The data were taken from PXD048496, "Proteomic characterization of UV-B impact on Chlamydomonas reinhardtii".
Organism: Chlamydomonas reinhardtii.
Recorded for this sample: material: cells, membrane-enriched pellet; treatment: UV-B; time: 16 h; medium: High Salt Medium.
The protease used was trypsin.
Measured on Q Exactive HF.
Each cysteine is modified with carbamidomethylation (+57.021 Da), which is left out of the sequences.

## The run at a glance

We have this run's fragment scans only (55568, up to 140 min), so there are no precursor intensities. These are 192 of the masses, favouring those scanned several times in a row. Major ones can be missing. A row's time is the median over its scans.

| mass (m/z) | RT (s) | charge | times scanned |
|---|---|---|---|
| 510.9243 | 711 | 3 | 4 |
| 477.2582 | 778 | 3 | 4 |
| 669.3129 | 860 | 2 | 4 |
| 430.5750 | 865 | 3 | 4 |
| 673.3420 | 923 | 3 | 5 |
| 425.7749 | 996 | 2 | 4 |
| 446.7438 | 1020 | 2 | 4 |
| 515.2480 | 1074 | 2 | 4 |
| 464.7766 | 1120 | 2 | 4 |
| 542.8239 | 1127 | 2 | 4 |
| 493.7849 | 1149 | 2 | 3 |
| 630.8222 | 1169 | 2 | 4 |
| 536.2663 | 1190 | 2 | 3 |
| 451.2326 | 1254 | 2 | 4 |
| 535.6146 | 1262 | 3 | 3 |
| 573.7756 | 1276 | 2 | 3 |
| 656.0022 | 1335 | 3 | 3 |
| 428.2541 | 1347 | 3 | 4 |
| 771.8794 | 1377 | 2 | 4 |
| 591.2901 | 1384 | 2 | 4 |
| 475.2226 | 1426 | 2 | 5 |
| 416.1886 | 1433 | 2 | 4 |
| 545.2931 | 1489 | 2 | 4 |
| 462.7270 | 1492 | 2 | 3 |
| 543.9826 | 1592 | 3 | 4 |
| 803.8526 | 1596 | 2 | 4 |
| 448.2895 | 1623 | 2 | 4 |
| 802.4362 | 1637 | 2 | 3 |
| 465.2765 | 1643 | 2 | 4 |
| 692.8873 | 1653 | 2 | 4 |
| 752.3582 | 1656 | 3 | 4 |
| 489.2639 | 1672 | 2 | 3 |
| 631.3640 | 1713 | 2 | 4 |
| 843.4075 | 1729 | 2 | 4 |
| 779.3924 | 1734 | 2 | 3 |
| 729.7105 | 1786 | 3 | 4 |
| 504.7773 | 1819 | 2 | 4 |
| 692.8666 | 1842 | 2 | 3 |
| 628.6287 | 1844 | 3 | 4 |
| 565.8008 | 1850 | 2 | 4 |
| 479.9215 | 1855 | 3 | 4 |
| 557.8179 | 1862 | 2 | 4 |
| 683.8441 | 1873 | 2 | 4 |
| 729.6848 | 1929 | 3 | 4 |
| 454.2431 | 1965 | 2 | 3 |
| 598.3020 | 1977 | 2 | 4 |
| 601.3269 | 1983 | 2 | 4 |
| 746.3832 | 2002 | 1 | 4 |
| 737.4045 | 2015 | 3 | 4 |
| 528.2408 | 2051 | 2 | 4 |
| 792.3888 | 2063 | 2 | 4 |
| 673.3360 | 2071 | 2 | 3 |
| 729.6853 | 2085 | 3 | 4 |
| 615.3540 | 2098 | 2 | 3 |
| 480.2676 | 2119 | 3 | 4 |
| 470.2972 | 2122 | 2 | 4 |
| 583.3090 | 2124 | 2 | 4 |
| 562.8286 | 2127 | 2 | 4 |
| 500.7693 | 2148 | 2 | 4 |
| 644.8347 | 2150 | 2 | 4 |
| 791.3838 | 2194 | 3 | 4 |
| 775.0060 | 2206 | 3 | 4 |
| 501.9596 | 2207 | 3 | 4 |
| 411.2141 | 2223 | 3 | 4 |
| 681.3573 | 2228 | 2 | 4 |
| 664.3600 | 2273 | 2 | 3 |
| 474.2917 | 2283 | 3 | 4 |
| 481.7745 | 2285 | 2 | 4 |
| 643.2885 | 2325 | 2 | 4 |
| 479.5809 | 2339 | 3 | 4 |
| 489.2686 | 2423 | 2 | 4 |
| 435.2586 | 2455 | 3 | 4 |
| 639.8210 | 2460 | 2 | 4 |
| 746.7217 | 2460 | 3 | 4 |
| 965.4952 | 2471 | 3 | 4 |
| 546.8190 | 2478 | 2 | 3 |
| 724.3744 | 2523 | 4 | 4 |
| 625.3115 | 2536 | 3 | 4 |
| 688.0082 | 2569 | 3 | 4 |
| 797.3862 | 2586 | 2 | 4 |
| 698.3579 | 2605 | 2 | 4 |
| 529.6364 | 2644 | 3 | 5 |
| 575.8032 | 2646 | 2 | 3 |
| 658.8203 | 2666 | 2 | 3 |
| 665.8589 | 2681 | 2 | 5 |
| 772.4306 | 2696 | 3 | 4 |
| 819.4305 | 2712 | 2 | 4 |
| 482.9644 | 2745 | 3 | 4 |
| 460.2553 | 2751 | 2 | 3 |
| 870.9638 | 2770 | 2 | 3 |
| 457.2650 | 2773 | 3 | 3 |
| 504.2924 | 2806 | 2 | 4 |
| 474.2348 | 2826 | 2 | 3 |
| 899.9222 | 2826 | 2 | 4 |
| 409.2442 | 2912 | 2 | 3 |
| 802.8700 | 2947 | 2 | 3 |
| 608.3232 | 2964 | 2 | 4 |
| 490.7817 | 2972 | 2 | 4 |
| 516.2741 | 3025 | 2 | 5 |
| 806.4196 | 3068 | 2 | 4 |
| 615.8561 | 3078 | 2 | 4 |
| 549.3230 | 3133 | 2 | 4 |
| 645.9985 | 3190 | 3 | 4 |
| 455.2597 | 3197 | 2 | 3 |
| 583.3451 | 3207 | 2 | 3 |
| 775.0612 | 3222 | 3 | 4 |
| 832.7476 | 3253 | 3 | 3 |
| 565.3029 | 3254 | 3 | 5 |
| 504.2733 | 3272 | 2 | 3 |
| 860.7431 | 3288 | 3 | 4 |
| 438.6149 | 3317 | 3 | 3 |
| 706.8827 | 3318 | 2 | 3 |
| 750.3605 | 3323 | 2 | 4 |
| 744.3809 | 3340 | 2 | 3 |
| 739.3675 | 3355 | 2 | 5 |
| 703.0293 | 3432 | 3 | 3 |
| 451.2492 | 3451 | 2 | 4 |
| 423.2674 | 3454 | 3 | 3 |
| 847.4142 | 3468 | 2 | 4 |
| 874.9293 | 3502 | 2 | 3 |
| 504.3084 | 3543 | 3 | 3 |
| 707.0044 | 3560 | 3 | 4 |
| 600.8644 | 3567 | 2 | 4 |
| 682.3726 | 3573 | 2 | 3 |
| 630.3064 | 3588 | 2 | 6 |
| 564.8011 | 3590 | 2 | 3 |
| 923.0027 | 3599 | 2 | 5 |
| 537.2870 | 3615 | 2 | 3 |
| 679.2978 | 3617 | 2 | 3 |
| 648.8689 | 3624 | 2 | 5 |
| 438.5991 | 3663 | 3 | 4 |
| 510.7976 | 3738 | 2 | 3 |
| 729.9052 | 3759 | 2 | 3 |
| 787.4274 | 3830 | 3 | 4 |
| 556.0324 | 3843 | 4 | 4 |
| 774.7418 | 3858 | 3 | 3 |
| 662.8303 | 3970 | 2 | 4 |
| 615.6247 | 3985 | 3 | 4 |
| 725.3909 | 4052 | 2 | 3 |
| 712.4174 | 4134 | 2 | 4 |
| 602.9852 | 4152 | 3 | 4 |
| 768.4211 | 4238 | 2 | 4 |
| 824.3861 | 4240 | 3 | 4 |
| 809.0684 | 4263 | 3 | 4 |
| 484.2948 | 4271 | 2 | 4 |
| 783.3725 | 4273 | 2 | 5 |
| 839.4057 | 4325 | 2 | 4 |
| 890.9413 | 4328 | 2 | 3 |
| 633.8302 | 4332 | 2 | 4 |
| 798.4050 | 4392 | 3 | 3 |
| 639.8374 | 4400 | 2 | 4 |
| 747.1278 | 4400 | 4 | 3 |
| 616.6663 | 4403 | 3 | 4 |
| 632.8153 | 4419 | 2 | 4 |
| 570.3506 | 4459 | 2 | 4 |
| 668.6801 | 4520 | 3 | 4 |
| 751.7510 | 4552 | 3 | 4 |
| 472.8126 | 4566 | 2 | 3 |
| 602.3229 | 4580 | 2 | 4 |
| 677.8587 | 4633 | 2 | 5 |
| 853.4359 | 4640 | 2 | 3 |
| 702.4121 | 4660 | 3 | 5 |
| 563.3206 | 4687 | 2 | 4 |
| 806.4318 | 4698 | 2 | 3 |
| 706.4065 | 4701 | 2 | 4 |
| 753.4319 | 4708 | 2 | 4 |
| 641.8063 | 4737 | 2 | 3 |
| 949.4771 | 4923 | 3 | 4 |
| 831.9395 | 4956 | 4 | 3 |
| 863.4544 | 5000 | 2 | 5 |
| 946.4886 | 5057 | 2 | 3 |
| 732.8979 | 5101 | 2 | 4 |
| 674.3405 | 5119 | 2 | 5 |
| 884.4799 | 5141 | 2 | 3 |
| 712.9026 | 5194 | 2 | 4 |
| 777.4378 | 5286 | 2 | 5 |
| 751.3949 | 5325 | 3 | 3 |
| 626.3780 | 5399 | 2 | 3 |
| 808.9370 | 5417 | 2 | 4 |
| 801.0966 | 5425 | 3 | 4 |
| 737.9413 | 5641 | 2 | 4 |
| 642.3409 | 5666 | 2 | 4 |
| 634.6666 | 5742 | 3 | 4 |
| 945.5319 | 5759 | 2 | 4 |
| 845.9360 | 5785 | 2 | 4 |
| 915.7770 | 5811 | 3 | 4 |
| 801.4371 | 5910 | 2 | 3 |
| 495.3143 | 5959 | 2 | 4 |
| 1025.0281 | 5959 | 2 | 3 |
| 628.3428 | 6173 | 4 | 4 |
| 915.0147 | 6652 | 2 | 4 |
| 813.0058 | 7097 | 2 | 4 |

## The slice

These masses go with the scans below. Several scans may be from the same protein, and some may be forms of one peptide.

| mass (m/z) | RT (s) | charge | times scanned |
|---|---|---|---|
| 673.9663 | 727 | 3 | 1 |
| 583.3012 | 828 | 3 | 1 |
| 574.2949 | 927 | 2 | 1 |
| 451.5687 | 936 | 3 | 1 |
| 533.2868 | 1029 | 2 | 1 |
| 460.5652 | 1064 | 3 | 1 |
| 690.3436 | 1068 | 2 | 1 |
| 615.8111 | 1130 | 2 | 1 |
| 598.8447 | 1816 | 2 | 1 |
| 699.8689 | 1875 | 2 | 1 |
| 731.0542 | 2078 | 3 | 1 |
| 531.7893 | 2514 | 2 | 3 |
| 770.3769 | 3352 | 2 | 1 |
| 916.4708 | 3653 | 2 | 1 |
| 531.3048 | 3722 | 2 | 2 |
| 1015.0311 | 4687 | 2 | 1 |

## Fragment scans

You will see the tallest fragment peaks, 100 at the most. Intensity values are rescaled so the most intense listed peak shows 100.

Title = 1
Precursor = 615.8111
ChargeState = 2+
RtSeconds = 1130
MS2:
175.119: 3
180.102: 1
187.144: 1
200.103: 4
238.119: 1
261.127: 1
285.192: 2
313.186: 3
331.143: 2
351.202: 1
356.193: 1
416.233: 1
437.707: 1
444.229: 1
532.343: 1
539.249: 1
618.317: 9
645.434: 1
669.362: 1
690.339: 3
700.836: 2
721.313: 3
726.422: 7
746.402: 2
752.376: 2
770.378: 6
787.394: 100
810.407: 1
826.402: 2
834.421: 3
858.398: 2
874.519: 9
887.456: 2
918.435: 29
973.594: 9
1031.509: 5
Potential peptides:
  GAALMPASEVER | 90%
Interpreted peaks: y1 = 175.119; b3 = 200.103; a4 = 285.192; b4 = 313.186; a5 = 416.233; b5 = 444.229; y6 = 690.339; y7-NH3 = 770.378; y7 = 787.394; y8 = 918.435; y9 = 1031.509

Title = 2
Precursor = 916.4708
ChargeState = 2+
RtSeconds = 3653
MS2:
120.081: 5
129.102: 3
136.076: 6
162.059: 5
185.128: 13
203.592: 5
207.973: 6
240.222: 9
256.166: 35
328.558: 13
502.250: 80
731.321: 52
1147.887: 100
Potential peptides:
  IAALYEEVLVNDPEEK | 90%
Interpreted peaks: y1-H2O = 129.102; immonium Y = 136.076; b2 = 185.128; b3 = 256.166; y4 = 502.250; y6 = 731.321

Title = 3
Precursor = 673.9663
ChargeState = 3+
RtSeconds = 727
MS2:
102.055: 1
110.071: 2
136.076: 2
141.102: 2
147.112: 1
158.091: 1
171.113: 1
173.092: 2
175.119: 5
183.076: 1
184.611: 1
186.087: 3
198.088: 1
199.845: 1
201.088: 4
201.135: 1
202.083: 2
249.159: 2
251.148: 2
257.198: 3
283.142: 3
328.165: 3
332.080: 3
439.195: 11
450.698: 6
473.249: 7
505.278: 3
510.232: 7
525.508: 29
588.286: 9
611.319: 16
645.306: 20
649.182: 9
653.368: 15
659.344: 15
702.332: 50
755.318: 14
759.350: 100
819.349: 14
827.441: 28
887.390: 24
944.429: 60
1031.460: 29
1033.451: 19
Potential peptides:
  EAANAAMSTAASGGAGGGGGGGANR | 90%
Interpreted peaks: a1 = 102.055; y1-NH3 = 158.091; a2 = 173.092; y1 = 175.119; b2-H2O = 183.076; internal AN = 186.087; b2 = 201.088; internal SGG = 202.083; internal AANA = 328.165; b5-H2O = 439.195; b6-H2O = 510.232; y7 = 588.286; y8 = 645.306; y9 = 702.332; y10 = 759.350; y13 = 944.429; y14 = 1031.460

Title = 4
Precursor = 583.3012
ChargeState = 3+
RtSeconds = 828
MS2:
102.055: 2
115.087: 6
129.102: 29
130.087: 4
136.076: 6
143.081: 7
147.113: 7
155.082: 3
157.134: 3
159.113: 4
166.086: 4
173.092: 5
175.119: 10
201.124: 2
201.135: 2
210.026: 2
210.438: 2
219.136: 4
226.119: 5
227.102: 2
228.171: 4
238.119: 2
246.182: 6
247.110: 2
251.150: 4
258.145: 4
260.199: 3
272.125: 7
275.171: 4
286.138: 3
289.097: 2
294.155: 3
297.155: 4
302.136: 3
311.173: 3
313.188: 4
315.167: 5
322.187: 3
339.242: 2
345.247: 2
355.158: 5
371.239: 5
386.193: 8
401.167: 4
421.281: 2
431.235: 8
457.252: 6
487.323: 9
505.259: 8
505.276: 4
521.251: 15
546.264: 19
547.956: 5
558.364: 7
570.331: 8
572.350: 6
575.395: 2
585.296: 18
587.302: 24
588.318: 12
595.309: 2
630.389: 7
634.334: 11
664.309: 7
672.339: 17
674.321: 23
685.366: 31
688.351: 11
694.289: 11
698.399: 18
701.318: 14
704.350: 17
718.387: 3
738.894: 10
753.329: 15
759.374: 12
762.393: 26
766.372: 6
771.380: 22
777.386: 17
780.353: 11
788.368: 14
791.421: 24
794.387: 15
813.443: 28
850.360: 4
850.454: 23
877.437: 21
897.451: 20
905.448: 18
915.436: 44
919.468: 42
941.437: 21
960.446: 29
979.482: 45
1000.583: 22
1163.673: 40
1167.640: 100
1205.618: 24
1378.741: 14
Potential peptides:
  AAETAVKDEM(+15.99)QAAAVVK | 90%
Interpreted peaks: immonium E = 102.055; a2 = 115.087; y1-H2O = 129.102; y1-NH3 = 130.087; b2 = 143.081; y1 = 147.113; y2-H2O = 228.171; y2 = 246.182; b3 = 272.125; y3 = 345.247; b4-H2O = 355.158; y5 = 487.323; y6 = 558.364; y14++ = 738.894; b9 = 915.436; y11 = 1205.618

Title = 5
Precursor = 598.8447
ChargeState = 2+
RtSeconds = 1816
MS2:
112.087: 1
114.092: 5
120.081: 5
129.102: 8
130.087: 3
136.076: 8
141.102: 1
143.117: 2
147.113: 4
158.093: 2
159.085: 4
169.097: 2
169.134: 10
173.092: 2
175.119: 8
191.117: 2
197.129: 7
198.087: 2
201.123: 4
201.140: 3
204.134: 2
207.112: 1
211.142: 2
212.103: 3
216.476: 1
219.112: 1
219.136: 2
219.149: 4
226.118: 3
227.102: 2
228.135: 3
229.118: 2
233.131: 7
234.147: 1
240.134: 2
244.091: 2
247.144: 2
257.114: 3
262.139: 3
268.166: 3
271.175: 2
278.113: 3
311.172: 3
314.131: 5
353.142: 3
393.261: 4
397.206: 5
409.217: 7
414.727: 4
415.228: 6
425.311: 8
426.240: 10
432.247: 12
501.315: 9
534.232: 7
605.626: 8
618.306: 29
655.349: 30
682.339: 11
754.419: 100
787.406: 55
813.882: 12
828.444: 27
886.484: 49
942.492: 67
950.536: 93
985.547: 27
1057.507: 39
Potential peptides:
  VFPVVGTAPGPR | 90%
Interpreted peaks: immonium R-NH3 = 112.087; immonium F = 120.081; y1-NH3 = 158.093; y1 = 175.119; a2 = 219.149; internal APG = 226.118; b2 = 247.144; y4-NH3 = 409.217; y4 = 426.240; y7 = 655.349; y8 = 754.419; y10 = 950.536

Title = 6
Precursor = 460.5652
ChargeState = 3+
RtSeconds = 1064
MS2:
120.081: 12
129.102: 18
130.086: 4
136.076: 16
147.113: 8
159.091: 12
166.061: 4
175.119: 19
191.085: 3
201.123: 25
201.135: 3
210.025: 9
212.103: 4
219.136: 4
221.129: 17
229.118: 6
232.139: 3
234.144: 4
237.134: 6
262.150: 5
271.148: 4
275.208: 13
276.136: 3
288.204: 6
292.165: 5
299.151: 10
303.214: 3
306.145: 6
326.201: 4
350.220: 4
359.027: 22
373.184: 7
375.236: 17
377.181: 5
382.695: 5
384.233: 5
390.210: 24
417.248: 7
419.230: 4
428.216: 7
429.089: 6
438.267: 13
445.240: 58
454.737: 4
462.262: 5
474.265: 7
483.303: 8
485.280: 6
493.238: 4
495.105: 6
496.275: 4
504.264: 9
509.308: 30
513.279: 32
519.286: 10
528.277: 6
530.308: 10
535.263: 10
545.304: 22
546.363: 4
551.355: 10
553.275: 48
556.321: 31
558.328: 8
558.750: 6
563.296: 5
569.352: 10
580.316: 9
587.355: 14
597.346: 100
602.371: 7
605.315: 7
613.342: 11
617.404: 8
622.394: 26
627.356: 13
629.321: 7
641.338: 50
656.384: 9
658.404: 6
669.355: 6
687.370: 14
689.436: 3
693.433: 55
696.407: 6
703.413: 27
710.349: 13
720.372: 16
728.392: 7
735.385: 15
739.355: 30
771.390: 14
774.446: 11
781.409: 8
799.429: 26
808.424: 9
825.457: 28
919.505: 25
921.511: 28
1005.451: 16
Potential peptides:
  NRIEQWYQSR | 99%
Interpreted peaks: immonium Y = 136.076; immonium W = 159.091; y1 = 175.119; y2 = 262.150; b2 = 271.148; y3-NH3 = 373.184; b3 = 384.233; y3 = 390.210; a4 = 485.280; b4 = 513.279; y4-H2O = 535.263; y4 = 553.275; a5 = 613.342; b5 = 641.338; y5 = 739.355

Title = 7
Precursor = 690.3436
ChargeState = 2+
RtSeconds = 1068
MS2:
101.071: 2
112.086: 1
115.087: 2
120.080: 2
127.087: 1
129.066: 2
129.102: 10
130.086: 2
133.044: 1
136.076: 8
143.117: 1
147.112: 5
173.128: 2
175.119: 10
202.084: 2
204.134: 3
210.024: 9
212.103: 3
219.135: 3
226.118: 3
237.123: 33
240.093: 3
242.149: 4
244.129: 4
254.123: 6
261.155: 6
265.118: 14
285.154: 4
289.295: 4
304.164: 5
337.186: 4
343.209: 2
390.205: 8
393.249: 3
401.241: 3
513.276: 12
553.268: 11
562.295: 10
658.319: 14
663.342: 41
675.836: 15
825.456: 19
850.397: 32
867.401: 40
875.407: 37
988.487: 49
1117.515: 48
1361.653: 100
Same neutral mass as scan 6, in a different charge state and at about the same time. Recurring here: that scan's b4, y1, y3 and y4.
Potential peptides:
  NRIEQWYQSR | 90%
Interpreted peaks: immonium Q = 101.071; immonium R-NH3 = 112.086; immonium Y = 136.076; y1 = 175.119; b2-NH3 = 254.123; y3 = 390.205; b4 = 513.276; y4 = 553.268; y6 = 867.401

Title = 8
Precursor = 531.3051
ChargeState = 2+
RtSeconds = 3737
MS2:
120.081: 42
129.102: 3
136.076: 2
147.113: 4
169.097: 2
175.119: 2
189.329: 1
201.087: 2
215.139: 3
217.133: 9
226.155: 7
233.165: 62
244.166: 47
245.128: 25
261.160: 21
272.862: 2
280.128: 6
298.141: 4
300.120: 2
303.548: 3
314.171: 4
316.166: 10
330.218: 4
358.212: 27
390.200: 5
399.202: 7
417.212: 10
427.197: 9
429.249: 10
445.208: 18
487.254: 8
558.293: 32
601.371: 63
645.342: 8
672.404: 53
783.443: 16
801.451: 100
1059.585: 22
Potential peptides:
  FLEAPFLPK | 99%
Interpreted peaks: immonium F = 120.081; y1-H2O = 129.102; y1 = 147.113; internal AP = 169.097; internal EA = 201.087; internal PF-CO = 217.133; y2-H2O = 226.155; a2 = 233.165; y2 = 244.166; internal PF = 245.128; b2 = 261.160; internal EAP-H2O = 280.128; internal EAP = 298.141; internal LEA = 314.171; internal APF = 316.166; internal PFL = 358.212; b3 = 390.200; internal APFL = 429.249; internal EAPF = 445.208; b5 = 558.293; y5 = 601.371; y6 = 672.404; y7-H2O = 783.443; y7 = 801.451

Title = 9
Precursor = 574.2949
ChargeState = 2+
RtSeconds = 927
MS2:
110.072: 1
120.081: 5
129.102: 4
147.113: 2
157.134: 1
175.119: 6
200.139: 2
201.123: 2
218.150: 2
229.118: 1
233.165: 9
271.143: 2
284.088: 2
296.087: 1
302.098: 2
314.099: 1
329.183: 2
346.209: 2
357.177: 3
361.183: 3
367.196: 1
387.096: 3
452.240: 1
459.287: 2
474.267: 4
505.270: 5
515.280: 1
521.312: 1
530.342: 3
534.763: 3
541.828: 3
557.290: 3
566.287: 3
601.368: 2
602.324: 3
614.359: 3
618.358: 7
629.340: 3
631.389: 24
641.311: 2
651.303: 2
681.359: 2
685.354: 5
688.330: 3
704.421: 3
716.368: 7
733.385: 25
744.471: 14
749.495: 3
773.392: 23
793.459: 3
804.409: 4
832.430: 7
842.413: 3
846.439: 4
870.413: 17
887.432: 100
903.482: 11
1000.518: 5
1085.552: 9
Potential peptides:
  FINGNQLGER | 99%
Interpreted peaks: immonium F = 120.081; y1 = 175.119; a2 = 233.165; y3 = 361.183; y4 = 474.267; y5 = 602.324; y6 = 716.368; y7 = 773.392; y8-NH3 = 870.413; y8 = 887.432; y9 = 1000.518

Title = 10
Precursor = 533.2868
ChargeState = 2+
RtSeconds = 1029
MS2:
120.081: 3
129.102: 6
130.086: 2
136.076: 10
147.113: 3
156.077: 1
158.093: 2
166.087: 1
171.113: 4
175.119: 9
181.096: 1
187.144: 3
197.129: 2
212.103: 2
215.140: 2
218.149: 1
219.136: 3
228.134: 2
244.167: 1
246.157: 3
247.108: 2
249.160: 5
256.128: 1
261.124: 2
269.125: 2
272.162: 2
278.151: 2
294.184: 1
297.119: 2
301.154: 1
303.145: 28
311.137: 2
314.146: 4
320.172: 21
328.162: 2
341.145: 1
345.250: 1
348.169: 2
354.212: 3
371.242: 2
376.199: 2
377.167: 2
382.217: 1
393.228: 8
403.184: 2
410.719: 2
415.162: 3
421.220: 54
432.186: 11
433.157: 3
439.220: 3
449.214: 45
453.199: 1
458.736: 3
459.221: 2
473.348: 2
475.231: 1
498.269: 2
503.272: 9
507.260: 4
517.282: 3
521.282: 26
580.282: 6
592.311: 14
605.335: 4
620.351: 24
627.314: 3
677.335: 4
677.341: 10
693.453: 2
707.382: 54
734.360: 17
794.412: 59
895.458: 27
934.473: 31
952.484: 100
Potential peptides:
  LGTSSVQFAR | 99%
Interpreted peaks: immonium F = 120.081; y1-NH3 = 158.093; b2 = 171.113; y1 = 175.119; internal VQ = 228.134; a3 = 244.167; y2 = 246.157; b3 = 272.162; y3-NH3 = 376.199; y3 = 393.228; y4-H2O = 503.272; y4 = 521.282; y5 = 620.351; y6 = 707.382; y7 = 794.412; y8 = 895.458; y9-H2O = 934.473; y9 = 952.484

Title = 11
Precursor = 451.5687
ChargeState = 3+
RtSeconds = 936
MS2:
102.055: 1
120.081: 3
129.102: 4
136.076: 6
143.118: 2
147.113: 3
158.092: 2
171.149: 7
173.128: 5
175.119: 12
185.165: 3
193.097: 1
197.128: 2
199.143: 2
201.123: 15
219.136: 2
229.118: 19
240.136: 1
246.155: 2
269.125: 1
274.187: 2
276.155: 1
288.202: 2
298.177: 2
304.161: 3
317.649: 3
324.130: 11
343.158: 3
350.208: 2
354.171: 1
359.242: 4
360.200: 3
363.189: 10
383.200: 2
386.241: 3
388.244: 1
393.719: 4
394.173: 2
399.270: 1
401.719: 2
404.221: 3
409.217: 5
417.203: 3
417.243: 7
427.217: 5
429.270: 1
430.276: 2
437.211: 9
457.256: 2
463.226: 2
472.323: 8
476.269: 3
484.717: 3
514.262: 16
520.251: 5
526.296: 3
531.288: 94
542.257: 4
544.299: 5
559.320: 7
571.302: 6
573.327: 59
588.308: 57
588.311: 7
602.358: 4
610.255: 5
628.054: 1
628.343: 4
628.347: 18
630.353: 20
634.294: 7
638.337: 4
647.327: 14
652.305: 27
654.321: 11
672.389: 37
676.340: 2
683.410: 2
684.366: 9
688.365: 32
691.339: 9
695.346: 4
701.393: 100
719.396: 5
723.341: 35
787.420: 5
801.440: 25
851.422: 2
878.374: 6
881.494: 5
Potential peptides:
  AHDITNAVNLER | 99%
Interpreted peaks: immonium E = 102.055; y1-NH3 = 158.092; y1 = 175.119; internal DI-CO = 201.123; internal DI = 229.118; y2 = 304.161; b6-H2O++ = 317.649; b3 = 324.130; a4 = 409.217; y3 = 417.243; b4 = 437.211; y4-NH3 = 514.262; b5-H2O = 520.251; y4 = 531.288; y5 = 630.353; b6-H2O = 634.294; b6 = 652.305; y6-NH3 = 684.366; a7 = 695.346; y6 = 701.393; b7 = 723.341

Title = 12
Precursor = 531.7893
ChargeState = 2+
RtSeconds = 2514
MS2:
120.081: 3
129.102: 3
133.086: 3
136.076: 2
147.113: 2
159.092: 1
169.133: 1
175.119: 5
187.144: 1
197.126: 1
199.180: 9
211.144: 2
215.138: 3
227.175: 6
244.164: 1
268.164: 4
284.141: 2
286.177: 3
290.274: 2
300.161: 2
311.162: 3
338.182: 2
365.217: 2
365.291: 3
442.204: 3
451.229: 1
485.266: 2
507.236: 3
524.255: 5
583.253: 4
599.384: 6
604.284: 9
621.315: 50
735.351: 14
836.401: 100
Potential peptides:
  LLTNPWYR | 99%
Interpreted peaks: immonium Y = 136.076; immonium W = 159.092; y1 = 175.119; internal LT-CO = 187.144; internal LT-H2O = 197.126; a2 = 199.180; internal LT = 215.138; b2 = 227.175; internal PW = 284.141; y4++ = 311.162; y2 = 338.182; y3-NH3 = 507.236; y3 = 524.255; y4-NH3 = 604.284; y4 = 621.315; y5 = 735.351; y6 = 836.401

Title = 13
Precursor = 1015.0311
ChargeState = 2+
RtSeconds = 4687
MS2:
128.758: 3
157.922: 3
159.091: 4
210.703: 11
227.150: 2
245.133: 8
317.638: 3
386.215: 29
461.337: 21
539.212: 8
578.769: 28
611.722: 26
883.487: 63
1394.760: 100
Potential peptides:
  MLFQVDQGLNPSISLPGGR | 60%
Interpreted peaks: b2 = 245.133; y4 = 386.215; y9 = 883.487

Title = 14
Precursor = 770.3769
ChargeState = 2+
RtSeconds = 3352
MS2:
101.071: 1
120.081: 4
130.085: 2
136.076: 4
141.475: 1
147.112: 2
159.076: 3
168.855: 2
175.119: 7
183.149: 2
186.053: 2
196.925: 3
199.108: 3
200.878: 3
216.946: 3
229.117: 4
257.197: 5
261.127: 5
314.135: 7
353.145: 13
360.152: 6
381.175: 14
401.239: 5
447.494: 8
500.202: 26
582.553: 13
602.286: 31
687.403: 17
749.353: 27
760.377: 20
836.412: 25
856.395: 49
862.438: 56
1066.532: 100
Potential peptides:
  DISGTPLGDAYGFAR | 90%
Interpreted peaks: immonium F = 120.081; immonium Y = 136.076; y1 = 175.119; b2 = 229.117; b9 = 856.395; y10 = 1066.532

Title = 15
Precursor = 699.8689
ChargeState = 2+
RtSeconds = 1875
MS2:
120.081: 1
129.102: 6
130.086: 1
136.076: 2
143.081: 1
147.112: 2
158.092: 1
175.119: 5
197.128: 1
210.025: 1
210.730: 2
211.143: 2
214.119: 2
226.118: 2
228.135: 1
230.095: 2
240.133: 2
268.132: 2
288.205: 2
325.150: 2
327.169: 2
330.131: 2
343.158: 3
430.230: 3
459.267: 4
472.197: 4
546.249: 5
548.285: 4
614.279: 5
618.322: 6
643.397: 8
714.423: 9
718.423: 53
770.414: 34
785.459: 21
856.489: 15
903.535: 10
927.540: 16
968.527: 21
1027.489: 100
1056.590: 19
Potential peptides:
  AAAEEAAAAAALNVR | 98%
Interpreted peaks: b2 = 143.081; y1-NH3 = 158.092; y1 = 175.119; b3 = 214.119; b4-H2O = 325.150; internal AEE = 330.131; b4 = 343.158; b5 = 472.197; b7 = 614.279; y6 = 643.397; y7 = 714.423; y8 = 785.459; y9 = 856.489; y10 = 927.540; y11 = 1056.590

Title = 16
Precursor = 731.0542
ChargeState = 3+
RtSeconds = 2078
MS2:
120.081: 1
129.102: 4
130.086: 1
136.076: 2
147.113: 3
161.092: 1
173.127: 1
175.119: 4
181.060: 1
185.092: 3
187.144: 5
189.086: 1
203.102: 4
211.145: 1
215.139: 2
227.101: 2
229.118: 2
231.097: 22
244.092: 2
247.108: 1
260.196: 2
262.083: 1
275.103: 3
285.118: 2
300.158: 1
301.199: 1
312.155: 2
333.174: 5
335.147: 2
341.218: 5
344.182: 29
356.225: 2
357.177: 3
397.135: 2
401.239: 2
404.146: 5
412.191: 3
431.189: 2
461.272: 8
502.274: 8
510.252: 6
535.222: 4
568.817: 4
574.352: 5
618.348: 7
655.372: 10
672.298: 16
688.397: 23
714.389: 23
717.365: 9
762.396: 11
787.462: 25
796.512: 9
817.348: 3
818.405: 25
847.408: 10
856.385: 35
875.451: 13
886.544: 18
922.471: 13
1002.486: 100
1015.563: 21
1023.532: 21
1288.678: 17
Potential peptides:
  AVSEQNVEVVLTAHPTQVNR | 90%
Interpreted peaks: y1 = 175.119; y10++ = 568.817; y11++ = 618.348; y6 = 714.389; y8 = 922.471; y9 = 1023.532
Further peaks fit a co-eluting peptide: STNM(+15.99)TWYSGQEVVNLKGEK, 3+, precursor 729.69. Ions: y1 = 147.113; b2 = 189.086; y3 = 333.174; y4 = 461.272; y5 = 574.352; y6 = 688.397; y7 = 787.462

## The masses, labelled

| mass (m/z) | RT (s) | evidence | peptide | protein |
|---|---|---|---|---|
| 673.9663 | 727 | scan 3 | EAANAAMSTAASGGAGGGGGGGANR | Ppc2 |
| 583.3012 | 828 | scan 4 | AAETAVKDEM(+15.99)QAAAVVK | RCK N-terminal domain-containing protein (A0A2K3DU70) |
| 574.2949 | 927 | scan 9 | FINGNQLGER | Bacterial surface antigen (D15) domain-containing protein (A8IE32) |
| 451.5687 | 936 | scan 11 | AHDITNAVNLER | RCK N-terminal domain-containing protein (A0A2K3DU70) |
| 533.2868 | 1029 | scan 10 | LGTSSVQFAR | Ppc2 |
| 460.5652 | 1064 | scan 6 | NRIEQWYQSR | Bacterial surface antigen (D15) domain-containing protein (A8IE32) |
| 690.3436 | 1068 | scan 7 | NRIEQWYQSR | Bacterial surface antigen (D15) domain-containing protein (A8IE32) |
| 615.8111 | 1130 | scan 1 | GAALMPASEVER | Bacterial surface antigen (D15) domain-containing protein (A8IE32) |
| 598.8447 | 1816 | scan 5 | VFPVVGTAPGPR | Serine/threonine-protein phosphatase (A0A2K3E839) |
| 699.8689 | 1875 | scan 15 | AAAEEAAAAAALNVR | Serine/threonine-protein phosphatase (A0A2K3E839) |
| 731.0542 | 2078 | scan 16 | AVSEQNVEVVLTAHPTQVNR | Ppc2 |
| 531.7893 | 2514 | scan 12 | LLTNPWYR | Ppc2 |
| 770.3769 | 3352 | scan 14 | DISGTPLGDAYGFAR | Serine/threonine-protein phosphatase (A0A2K3E839) |
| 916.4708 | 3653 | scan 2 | IAALYEEVLVNDPEEK | Ppc2 |
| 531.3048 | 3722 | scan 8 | FLEAPFLPK | Bacterial surface antigen (D15) domain-containing protein (A8IE32) |
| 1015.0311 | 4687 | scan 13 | MLFQVDQGLNPSISLPGGR (uncertain) | Bacterial surface antigen (D15) domain-containing protein (A8IE32), if the peptide is right |

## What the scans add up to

- Scans 1, 6, 7, 8 and 9: 4 peptides of Bacterial surface antigen (D15) domain-containing protein (CHLRE_03g175200v5, A8IE32). These scans cover residues 253-264, 287-296, 600-609 and 647-655 of its 798 residues. Scan 13 may belong here too.
- Scans 2, 3, 10, 12 and 16: 5 peptides of Phosphoenolpyruvate carboxylase 2 (Ppc2, Q6R2V6). These scans cover residues 143-162, 553-577, 598-607, 857-864 and 1120-1135 of its 1221 residues.
- Scans 4 and 11: 2 peptides of RCK N-terminal domain-containing protein (CHLRE_04g220200v5, A0A2K3DU70). These scans cover residues 258-274 and 942-953 of its 1069 residues.
- Scans 5, 14 and 15: 3 peptides of Serine/threonine-protein phosphatase (CHLRE_01g050850v5, A0A2K3E839). These scans cover residues 15-26, 235-249 and 392-406 of its 890 residues.